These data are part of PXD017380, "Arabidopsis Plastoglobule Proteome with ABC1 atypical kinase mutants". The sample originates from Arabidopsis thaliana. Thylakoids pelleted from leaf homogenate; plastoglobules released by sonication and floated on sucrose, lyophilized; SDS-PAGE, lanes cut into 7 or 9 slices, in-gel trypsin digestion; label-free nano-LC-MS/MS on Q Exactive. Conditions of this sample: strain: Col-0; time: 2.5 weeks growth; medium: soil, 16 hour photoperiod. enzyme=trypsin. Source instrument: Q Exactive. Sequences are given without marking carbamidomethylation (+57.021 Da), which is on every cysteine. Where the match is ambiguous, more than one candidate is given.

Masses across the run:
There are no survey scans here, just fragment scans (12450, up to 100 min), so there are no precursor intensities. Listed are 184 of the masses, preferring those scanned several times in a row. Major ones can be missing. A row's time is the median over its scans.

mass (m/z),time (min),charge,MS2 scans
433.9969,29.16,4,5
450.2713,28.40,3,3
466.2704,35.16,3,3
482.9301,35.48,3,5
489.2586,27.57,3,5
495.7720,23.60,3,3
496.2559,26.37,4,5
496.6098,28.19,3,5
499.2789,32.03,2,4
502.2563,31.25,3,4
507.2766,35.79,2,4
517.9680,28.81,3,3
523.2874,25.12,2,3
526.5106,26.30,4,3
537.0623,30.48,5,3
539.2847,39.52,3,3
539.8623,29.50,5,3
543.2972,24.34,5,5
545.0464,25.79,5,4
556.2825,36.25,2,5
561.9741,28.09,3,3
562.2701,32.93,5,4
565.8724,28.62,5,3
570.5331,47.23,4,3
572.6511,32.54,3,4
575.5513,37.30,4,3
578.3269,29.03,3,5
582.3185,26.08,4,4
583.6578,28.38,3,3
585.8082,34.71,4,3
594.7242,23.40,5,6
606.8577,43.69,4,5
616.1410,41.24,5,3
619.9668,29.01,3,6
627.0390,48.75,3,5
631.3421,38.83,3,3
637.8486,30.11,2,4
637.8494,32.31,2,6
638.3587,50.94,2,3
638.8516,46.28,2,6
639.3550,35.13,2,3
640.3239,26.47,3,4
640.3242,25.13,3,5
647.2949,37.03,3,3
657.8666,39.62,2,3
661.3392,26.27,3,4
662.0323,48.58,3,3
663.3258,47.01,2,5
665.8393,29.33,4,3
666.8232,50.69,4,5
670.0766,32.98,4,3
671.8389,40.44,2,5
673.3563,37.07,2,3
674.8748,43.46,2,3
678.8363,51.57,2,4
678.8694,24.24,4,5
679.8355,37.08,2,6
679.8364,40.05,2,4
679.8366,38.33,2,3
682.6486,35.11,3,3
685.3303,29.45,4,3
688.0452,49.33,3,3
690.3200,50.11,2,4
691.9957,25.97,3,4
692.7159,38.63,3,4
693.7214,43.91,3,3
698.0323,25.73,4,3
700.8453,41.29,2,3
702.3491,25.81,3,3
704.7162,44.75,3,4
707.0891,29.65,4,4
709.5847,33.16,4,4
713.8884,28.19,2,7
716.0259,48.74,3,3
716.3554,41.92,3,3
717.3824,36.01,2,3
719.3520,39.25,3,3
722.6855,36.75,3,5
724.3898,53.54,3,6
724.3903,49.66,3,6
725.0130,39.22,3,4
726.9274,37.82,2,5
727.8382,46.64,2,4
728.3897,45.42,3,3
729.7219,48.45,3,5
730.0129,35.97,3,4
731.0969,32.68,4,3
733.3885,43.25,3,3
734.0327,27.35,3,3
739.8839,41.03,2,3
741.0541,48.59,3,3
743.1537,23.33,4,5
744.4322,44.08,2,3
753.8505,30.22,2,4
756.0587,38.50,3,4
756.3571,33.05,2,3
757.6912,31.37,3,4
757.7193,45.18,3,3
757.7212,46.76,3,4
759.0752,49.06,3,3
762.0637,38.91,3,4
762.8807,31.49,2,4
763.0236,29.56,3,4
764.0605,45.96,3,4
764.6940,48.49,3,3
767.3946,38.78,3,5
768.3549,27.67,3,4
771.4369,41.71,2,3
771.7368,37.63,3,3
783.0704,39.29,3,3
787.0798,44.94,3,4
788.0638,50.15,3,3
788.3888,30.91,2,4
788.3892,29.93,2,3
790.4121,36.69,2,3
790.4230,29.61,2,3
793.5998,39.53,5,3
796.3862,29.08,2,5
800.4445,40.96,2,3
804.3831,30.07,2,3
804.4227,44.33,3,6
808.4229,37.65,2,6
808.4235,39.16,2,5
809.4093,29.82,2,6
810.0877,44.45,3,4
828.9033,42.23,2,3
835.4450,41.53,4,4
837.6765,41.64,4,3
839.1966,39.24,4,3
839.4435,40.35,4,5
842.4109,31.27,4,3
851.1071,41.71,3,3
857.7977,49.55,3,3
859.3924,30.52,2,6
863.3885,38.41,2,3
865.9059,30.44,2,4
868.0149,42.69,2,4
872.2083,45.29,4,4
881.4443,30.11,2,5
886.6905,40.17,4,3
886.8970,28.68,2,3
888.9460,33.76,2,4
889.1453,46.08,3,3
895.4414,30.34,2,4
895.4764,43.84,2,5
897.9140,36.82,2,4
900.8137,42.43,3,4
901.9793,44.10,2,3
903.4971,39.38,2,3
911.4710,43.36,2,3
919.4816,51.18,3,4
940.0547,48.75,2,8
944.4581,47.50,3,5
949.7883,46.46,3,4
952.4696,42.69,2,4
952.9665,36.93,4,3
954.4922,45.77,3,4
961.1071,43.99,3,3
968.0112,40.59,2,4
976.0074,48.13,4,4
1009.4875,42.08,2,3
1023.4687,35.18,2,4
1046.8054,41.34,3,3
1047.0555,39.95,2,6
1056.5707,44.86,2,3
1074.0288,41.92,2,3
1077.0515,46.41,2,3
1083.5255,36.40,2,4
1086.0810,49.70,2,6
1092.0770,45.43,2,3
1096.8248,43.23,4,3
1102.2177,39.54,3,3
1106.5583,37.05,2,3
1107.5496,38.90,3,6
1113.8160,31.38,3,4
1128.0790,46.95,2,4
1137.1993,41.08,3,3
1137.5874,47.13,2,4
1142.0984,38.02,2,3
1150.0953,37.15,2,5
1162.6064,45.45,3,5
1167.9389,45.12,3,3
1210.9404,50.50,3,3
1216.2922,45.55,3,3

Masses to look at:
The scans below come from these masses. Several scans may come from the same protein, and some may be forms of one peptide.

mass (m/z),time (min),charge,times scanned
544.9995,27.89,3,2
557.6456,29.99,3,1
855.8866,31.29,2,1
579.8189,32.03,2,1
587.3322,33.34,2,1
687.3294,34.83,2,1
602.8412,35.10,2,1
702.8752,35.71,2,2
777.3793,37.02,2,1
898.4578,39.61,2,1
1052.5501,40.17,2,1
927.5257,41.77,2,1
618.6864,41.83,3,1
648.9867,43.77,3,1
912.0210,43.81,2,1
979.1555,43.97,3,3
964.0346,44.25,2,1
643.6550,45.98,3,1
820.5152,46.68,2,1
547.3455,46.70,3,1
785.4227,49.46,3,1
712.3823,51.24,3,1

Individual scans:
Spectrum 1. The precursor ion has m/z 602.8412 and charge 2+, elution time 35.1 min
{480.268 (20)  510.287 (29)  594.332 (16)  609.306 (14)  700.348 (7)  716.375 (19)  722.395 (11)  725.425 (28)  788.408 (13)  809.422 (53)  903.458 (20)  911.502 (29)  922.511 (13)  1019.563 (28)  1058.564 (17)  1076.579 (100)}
Call: KGPISIEWFK (99%)
Explained peaks: 1076.579 y(9); 809.422 y(6); 911.502 b(8); 510.287 y(8)++; 1019.563 y(8); 725.425 b(7); 480.268 y(3); 1058.564 b(9); 594.332 precursor-NH3++; 609.306 y(4); 922.511 y(7); 722.395 y(5)

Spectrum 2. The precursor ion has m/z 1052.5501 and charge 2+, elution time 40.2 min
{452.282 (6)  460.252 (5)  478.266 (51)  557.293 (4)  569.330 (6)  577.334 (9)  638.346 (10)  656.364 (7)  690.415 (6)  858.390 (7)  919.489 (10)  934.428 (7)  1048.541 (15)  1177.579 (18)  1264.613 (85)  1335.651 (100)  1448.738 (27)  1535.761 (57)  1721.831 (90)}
Call: AVVLGESLASEENDLVFPSK (99%)
Explained peaks: 1335.651 y(12); 1721.831 y(16); 1264.613 y(11); 1535.761 y(14); 478.266 y(4); 1448.738 y(13); 1177.579 y(10); 1048.541 y(9); 638.346 b(7)-H2O; 919.489 y(8); 577.334 y(5); 656.364 b(7); 690.415 y(6); 569.330 b(6); 460.252 y(4)-H2O

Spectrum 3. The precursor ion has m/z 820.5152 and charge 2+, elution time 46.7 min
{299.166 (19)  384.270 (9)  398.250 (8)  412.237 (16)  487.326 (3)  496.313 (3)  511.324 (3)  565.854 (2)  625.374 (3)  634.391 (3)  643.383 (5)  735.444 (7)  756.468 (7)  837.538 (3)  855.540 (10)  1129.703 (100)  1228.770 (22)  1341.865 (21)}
Call: AAGVIVPLALTFLVQK (90%)
Explained peaks: 1129.703 y(10); 1228.770 y(11); 1341.865 y(12); 735.444 y(6); 643.383 int. PLALTF; 511.324 b(6); 634.391 y(5); 487.326 y(4); 496.313 int. PLALT

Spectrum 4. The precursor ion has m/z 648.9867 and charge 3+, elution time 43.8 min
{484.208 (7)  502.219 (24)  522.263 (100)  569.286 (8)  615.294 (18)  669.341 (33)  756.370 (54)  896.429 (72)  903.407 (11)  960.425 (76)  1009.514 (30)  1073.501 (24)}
Call: ASDLDIASVLGM(ox)SFPSYR (90%)
Explained peaks: 522.263 y(4); 960.425 y(8); 896.429 y(8)-CH4SO; 756.370 y(6); 669.341 y(5); 1009.514 y(9)-CH4SO; 1073.501 y(9); 502.219 b(5); 615.294 b(6); 903.407 y(7); 484.208 b(5)-H2O

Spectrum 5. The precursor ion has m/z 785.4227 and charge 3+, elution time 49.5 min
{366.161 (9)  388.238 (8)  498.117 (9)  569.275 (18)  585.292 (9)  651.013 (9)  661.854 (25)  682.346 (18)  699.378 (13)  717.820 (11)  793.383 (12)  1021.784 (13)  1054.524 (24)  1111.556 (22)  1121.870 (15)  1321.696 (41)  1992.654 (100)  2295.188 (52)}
Call: IDSVITSFGLPLGPFQLGDLAGH (60%); or none of these (40%)
Explained peaks: 1321.696 y(13); 1054.524 y(10); 1111.556 y(11); 569.275 y(6); 682.346 y(7); 793.383 y(8)-NH3

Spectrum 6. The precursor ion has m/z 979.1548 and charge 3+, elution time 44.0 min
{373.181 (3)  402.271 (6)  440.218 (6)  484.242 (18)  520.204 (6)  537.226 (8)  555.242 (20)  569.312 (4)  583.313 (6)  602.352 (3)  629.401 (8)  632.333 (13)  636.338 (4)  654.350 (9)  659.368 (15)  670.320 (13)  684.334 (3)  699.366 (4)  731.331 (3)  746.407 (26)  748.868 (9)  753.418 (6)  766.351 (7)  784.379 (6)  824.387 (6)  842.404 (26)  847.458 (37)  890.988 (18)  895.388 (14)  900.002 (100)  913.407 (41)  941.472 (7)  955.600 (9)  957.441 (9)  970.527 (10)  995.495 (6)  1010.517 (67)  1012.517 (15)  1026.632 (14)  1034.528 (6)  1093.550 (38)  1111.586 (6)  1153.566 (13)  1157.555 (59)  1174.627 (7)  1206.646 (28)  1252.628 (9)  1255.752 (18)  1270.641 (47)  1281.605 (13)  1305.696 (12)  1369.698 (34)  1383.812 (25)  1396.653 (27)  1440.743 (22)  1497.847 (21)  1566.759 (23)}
Call: ENPVDPNFPLSADVAVIM(ox)YTSGSTGLPK (99%)
Explained peaks: 1010.517 y(10); 1157.555 y(11); 1270.641 y(12); 913.407 b(8); 1093.550 y(11)-CH4SO; 847.458 y(9); 1369.698 y(13); 1206.646 y(12)-CH4SO; 1396.653 b(13); 746.407 y(8); 1566.759 b(15); 1440.743 y(14); 555.242 b(5); 484.242 int. PLSAD; 659.368 y(7); 895.388 b(8)-H2O; 670.320 int. PVDPNF; 1281.605 b(12); 1252.628 y(12)-H2O; 537.226 b(5)-H2O; 766.351 b(7); 440.218 b(4); 583.313 int. PLSADV; 569.312 int. PNFPL; 602.352 y(6)

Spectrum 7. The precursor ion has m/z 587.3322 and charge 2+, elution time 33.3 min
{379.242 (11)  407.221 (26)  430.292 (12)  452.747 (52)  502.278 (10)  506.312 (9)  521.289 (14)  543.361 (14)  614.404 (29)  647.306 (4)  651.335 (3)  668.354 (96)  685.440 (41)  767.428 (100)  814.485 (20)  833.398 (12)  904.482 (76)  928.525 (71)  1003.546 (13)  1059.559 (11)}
Call: GLVHVFFAQR (99%)
Explained peaks: 767.428 y(6); 668.354 y(5); 904.482 y(7); 452.747 y(7)++; 521.289 y(4); 1003.546 y(8); 502.278 y(8)++; 506.312 b(5); 651.335 y(5)-NH3

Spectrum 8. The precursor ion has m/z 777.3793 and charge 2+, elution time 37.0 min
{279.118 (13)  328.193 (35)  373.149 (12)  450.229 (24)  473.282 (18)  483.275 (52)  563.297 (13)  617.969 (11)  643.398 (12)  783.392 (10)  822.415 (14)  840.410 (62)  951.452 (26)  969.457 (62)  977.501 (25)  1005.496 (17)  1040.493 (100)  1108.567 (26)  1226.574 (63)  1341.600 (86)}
Call: LVDWAEGGYLTSDK (99%)
Explained peaks: 1040.493 y(10); 1341.600 y(12); 1226.574 y(11); 840.410 y(8); 969.457 y(9); 951.452 y(9)-H2O; 373.149 int. DWA; 783.392 y(7)

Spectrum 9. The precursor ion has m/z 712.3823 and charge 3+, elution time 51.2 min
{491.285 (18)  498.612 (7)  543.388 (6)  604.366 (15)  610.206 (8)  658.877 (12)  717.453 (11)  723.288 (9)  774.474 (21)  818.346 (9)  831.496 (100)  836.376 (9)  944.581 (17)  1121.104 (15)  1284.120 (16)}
Call: DDSEYLLLNQLGGILGLSSK (90%)
Explained peaks: 831.496 y(9); 774.474 y(8); 491.285 y(5); 944.581 y(10); 604.366 y(6); 717.453 y(7); 723.288 b(6); 836.376 b(7); 610.206 b(5)

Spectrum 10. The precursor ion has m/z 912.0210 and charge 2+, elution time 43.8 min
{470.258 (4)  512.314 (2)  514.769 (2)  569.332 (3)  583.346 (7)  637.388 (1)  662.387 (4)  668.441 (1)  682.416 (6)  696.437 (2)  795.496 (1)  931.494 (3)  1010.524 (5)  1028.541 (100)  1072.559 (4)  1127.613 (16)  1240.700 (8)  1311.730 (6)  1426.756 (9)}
Call: LGLIDALVPPGDVLSTSR (90%)
Explained peaks: 1028.541 y(10); 1127.613 y(11); 1426.756 y(14); 1240.700 y(12); 583.346 b(6); 1311.730 y(13); 1010.524 y(10)-H2O; 662.387 y(6); 931.494 y(9); 514.769 y(10)++; 696.437 b(7); 512.314 b(5); 795.496 b(8); 668.441 a(7)

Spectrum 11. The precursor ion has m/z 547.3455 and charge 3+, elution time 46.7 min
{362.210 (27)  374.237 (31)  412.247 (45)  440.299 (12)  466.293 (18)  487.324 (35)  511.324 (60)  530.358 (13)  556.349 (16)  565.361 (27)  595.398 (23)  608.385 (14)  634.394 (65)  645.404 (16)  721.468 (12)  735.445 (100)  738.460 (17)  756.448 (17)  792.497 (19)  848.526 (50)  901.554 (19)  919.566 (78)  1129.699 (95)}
Same neutral mass as scan 3, in a different charge state and at about the same time. The peaks in common include that scan's b(6), y(4), y(5), y(6) and y(10).
Call: AAGVIVPLALTFLVQK (99%)
Explained peaks: 735.445 y(6); 1129.699 y(10); 919.566 y(8); 634.394 y(5); 511.324 b(6); 848.526 y(7); 487.324 y(4); 374.237 y(3); 362.210 int. LTF; 565.361 y(10)++; 792.497 b(9); 901.554 y(8)-H2O; 556.349 y(10)-H2O++; 608.385 b(7); 721.468 b(8)

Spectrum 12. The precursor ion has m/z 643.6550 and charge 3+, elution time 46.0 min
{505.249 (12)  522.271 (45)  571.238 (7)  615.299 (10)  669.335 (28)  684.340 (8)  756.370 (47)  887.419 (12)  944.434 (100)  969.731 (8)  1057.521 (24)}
Relative to scan 4, the neutral mass is about 16.00 Da lighter. The peaks in common include scan 4's b(6), y(4), y(5) and y(6). Moved by the same mass: scan 4's y(7) to 887.419, y(8) to 944.434, y(9) to 1057.521.
Call: ASDLDIASVLGMSFPSYR (90%)
Explained peaks: 944.434 y(8); 756.370 y(6); 522.271 y(4); 669.335 y(5); 1057.521 y(9); 505.249 y(4)-NH3; 887.419 y(7); 615.299 b(6)

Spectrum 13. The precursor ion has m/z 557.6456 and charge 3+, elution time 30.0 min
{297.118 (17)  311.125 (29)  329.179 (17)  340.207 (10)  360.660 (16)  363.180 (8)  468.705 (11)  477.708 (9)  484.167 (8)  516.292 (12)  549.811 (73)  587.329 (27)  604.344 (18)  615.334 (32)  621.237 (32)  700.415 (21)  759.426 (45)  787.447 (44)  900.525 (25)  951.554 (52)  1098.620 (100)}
Call: LTNIMPGGKPISVTDK (90%)
Explained peaks: 1098.620 y(11); 549.811 y(11)++; 759.426 y(7); 615.334 y(12)++; 329.179 b(3)

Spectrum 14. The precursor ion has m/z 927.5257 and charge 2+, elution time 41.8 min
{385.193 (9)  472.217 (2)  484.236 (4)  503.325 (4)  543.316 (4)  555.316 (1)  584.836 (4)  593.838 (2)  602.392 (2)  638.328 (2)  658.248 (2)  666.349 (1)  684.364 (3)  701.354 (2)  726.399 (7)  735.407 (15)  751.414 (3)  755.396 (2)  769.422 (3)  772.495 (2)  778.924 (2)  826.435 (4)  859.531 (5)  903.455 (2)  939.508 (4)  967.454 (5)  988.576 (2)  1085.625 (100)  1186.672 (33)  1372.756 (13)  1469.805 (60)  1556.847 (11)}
Call: LLASPWTPESGLVTAALK (99%)
Explained peaks: 1085.625 y(11); 1469.805 y(14); 1186.672 y(12); 735.407 y(14)++; 1372.756 y(13); 1556.847 y(15); 726.399 y(14)-H2O++; 859.531 y(9); 543.316 y(11)++; 503.325 y(5); 584.836 y(12)-H2O++; 769.422 b(7); 751.414 b(7)-H2O; 988.576 y(10); 778.924 y(15)++; 593.838 y(12)++; 772.495 y(8); 602.392 y(6)

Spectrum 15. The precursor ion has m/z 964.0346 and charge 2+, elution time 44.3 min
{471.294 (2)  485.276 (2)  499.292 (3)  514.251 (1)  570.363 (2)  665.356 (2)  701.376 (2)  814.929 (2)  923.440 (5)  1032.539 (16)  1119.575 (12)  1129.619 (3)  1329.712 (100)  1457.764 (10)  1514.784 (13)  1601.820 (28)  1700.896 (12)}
Call: LLVSGGAPLSPEIEEFLR (90%)
Explained peaks: 1329.712 y(11); 1601.820 y(15); 1032.539 y(8); 1514.784 y(14); 1119.575 y(9); 1700.896 y(16); 1457.764 y(13); 665.356 y(11)++

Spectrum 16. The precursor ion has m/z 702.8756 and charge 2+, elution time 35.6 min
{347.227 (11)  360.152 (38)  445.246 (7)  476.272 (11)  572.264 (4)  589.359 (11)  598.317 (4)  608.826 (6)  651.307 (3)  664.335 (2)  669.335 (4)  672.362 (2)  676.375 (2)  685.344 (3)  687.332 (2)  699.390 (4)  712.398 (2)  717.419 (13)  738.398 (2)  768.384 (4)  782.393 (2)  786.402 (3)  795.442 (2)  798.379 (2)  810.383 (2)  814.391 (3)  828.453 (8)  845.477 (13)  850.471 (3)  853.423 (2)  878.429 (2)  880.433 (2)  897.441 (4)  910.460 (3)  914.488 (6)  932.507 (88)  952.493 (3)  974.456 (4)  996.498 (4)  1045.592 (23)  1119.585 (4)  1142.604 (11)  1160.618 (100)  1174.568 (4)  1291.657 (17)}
Call: LMDISQQLETVK (99%)
Explained peaks: 1160.618 y(10); 932.507 y(8); 1045.592 y(9); 1291.657 y(11); 845.477 y(7); 717.419 y(6); 476.272 y(4); 1142.604 y(10)-H2O; 347.227 y(3); 589.359 y(5); 828.453 y(7)-NH3; 914.488 y(8)-H2O; 798.379 b(7)-H2O

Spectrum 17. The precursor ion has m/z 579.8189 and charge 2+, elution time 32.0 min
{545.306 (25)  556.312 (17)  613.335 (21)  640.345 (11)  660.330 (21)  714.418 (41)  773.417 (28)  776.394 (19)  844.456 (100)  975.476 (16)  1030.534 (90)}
Call: KWALDIAEGR (99%)
Explained peaks: 844.456 y(8); 1030.534 y(9); 773.417 y(7); 545.306 y(5); 660.330 y(6)

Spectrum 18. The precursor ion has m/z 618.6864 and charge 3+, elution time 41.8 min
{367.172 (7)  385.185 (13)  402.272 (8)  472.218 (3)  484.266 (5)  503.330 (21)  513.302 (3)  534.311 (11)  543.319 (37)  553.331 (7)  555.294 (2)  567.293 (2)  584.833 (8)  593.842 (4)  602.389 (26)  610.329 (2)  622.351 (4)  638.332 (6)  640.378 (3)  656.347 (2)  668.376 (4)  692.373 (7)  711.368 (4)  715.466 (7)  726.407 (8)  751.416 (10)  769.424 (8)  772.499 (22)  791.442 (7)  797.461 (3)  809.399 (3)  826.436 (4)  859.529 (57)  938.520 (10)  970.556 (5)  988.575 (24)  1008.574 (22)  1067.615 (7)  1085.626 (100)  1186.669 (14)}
Same neutral mass as scan 14, at another charge and at about the same time. Shared peaks include that scan's y(6), y(8), y(9), y(10), y(11), y(11)++, y(12) and y(12)++.
Call: LLASPWTPESGLVTAALK (90%)
Explained peaks: 1085.626 y(11); 859.529 y(9); 543.319 y(11)++; 602.389 y(6); 988.575 y(10); 772.499 y(8); 1186.669 y(12); 385.185 int. PWT; 534.311 y(11)-H2O++; 751.416 b(7)-H2O; 402.272 y(4); 769.424 b(7); 584.833 y(12)-H2O++; 726.407 y(14)-H2O++; 1067.615 y(11)-H2O; 715.466 y(7); 970.556 y(10)-H2O; 593.842 y(12)++; 668.376 b(6); 472.218 int. SPWT

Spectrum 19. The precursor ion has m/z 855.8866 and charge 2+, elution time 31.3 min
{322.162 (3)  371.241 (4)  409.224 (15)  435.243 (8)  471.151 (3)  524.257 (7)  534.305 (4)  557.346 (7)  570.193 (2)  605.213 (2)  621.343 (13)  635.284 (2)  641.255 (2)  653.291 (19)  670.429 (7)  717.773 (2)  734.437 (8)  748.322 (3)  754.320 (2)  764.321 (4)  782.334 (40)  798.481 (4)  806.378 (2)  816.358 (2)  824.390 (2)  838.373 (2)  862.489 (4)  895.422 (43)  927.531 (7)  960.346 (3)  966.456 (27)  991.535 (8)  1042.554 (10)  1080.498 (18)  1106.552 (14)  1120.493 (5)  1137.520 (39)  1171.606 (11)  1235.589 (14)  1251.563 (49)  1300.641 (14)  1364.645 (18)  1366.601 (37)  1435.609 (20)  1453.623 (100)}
Call: SAVSDNGNALEEDSFR (99%)
Explained peaks: 1453.623 y(13); 1251.563 y(11); 895.422 y(7); 782.334 y(6); 1137.520 y(10); 1366.601 y(12); 966.456 y(8); 1435.609 y(13)-H2O; 653.291 y(5); 1080.498 y(9); 409.224 y(3); 1120.493 y(10)-NH3; 764.321 y(6)-H2O; 816.358 b(9); 635.284 y(5)-H2O

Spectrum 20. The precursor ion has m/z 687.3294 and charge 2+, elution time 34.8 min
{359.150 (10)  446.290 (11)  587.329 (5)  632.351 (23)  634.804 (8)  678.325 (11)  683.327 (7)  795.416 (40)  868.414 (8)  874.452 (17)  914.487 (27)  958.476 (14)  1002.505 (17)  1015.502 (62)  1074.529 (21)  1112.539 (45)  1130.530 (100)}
Call: DKDGYYWLTGR (99%)
Explained peaks: 1130.530 y(9); 1015.502 y(8); 795.416 y(6); 632.351 y(5); 958.476 y(7); 678.325 precursor-H2O++

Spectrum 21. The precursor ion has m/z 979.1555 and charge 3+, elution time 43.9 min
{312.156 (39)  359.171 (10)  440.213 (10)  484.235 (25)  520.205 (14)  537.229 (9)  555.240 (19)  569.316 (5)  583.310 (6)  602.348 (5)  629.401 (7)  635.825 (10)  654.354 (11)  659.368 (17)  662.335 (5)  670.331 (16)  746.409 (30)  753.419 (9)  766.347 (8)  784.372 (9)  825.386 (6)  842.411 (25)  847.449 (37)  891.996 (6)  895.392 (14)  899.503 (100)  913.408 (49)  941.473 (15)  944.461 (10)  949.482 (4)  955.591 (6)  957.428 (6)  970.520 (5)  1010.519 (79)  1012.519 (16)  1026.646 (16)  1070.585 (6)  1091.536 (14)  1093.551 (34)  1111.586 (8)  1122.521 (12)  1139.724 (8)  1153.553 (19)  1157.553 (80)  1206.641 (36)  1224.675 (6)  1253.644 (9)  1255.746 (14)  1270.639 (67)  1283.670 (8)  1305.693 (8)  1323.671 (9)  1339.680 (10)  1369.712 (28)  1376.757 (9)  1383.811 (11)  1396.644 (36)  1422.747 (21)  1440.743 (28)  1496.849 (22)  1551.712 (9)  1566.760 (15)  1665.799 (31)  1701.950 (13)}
Same precursor as scan 6 and at about the same time. Recurring here: scan 6's y(7), y(8), y(9), y(10), y(11), y(12), y(13) and y(14).
Call: ENPVDPNFPLSADVAVIM(ox)YTSGSTGLPK (99%)
Explained peaks: 1157.553 y(11); 1010.519 y(10); 1270.639 y(12); 913.408 b(8); 312.156 int. PVD; 847.449 y(9); 1206.641 y(12)-CH4SO; 1396.644 b(13); 1093.551 y(11)-CH4SO; 1665.799 b(16); 746.409 y(8); 1440.743 y(14); 1369.712 y(13); 1422.747 y(14)-H2O; 555.240 b(5); 659.368 y(7); 1566.760 b(15); 895.392 b(8)-H2O; 359.171 int. PNF; 440.213 b(4); 635.825 y(12)++; 537.229 b(5)-H2O; 766.347 b(7); 583.310 int. PLSADV; 602.348 y(6)

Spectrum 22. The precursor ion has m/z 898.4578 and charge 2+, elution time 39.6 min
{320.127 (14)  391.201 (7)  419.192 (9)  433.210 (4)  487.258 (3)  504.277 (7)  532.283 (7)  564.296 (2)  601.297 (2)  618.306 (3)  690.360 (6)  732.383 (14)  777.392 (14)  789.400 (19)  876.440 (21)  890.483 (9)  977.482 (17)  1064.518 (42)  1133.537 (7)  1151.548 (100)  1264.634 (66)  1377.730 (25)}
Call: SM(ox)WRRSPSFILDER (45%); or none of these (55%)
Explained peaks: 1151.548 b(9); 1264.634 b(10); 1377.730 b(11); 419.192 y(3); 532.283 y(4); 1133.537 b(9)-H2O

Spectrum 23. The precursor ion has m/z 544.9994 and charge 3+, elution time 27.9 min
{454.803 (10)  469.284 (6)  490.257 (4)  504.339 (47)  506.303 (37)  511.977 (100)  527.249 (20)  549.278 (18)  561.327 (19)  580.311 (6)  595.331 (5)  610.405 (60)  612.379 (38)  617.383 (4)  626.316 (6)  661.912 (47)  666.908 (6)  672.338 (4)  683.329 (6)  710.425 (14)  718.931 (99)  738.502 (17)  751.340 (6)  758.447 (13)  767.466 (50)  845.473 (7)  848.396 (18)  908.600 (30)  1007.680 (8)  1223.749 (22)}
Call: VPNVTDVGLKPRPIK (99%)
Explained peaks: 511.977 y(14)+++; 718.931 y(13)++; 610.405 y(5); 767.466 y(14)++; 504.339 y(9)++; 661.912 y(12)++; 612.379 y(11)++; 908.600 y(8); 1223.749 y(11); 527.249 int. PNVTD; 738.502 y(6); 710.425 y(13)-NH3++; 758.447 y(14)-H2O++; 454.803 y(8)++; 1007.680 y(9); 626.316 b(6)

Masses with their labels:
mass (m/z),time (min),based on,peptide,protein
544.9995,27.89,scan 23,VPNVTDVGLKPRPIK,AIM1
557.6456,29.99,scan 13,LTNIMPGGKPISVTDK,AIM1
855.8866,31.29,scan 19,SAVSDNGNALEEDSFR,GAUT9
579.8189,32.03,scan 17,KWALDIAEGR,AIM1
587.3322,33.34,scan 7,GLVHVFFAQR,AIM1
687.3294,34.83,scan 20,DKDGYYWLTGR,ACS
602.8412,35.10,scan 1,KGPISIEWFK,ACS
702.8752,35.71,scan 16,LMDISQQLETVK,LACS9
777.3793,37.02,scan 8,LVDWAEGGYLTSDK,LACS9
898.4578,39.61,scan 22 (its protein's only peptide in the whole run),SM(ox)WRRSPSFILDER (only a guess),"Translation initiation factor eIF2B subunit alpha (A0A1P8AVS2), if the peptide is right (rests on one peptide)"
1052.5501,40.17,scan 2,AVVLGESLASEENDLVFPSK,ACS
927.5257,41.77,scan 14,LLASPWTPESGLVTAALK,LACS9
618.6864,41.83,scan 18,LLASPWTPESGLVTAALK,LACS9
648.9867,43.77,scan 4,ASDLDIASVLGM(ox)SFPSYR,AIM1
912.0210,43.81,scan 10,LGLIDALVPPGDVLSTSR,AIM1
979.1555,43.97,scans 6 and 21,ENPVDPNFPLSADVAVIM(ox)YTSGSTGLPK,LACS9
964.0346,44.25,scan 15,LLVSGGAPLSPEIEEFLR,LACS1
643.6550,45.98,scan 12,ASDLDIASVLGMSFPSYR,AIM1
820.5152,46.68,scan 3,AAGVIVPLALTFLVQK,LACS9
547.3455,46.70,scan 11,AAGVIVPLALTFLVQK,LACS9
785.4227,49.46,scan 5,IDSVITSFGLPLGPFQLGDLAGH (uncertain),"AIM1, if the peptide is right"
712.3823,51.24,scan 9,DDSEYLLLNQLGGILGLSSK,TIC110

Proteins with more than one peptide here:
- Scans 1, 2 and 20: 3 peptides of Acetyl-coenzyme A synthetase, chloroplastic/glyoxysomal (ACS, B9DGD6). These scans cover residues 77-96, 151-160 and 601-611 of its 743 residues.
- Scans 3, 6, 8, 11, 14, 16, 18 and 21: 5 peptides of Long chain acyl-CoA synthetase 9, chloroplastic (LACS9, Q9CAP8). These scans cover residues 5-20, 192-203, 234-261, 480-493 and 655-672 of its 691 residues.
- Scans 4, 7, 10, 12, 13, 17 and 23: 6 peptides of Peroxisomal fatty acid beta-oxidation multifunctional protein AIM1 (AIM1, Q9ZPI6). These scans cover residues 178-205, 282-291, 296-310, 607-622 and 648-665 of its 721 residues. Scan 5 may belong here too.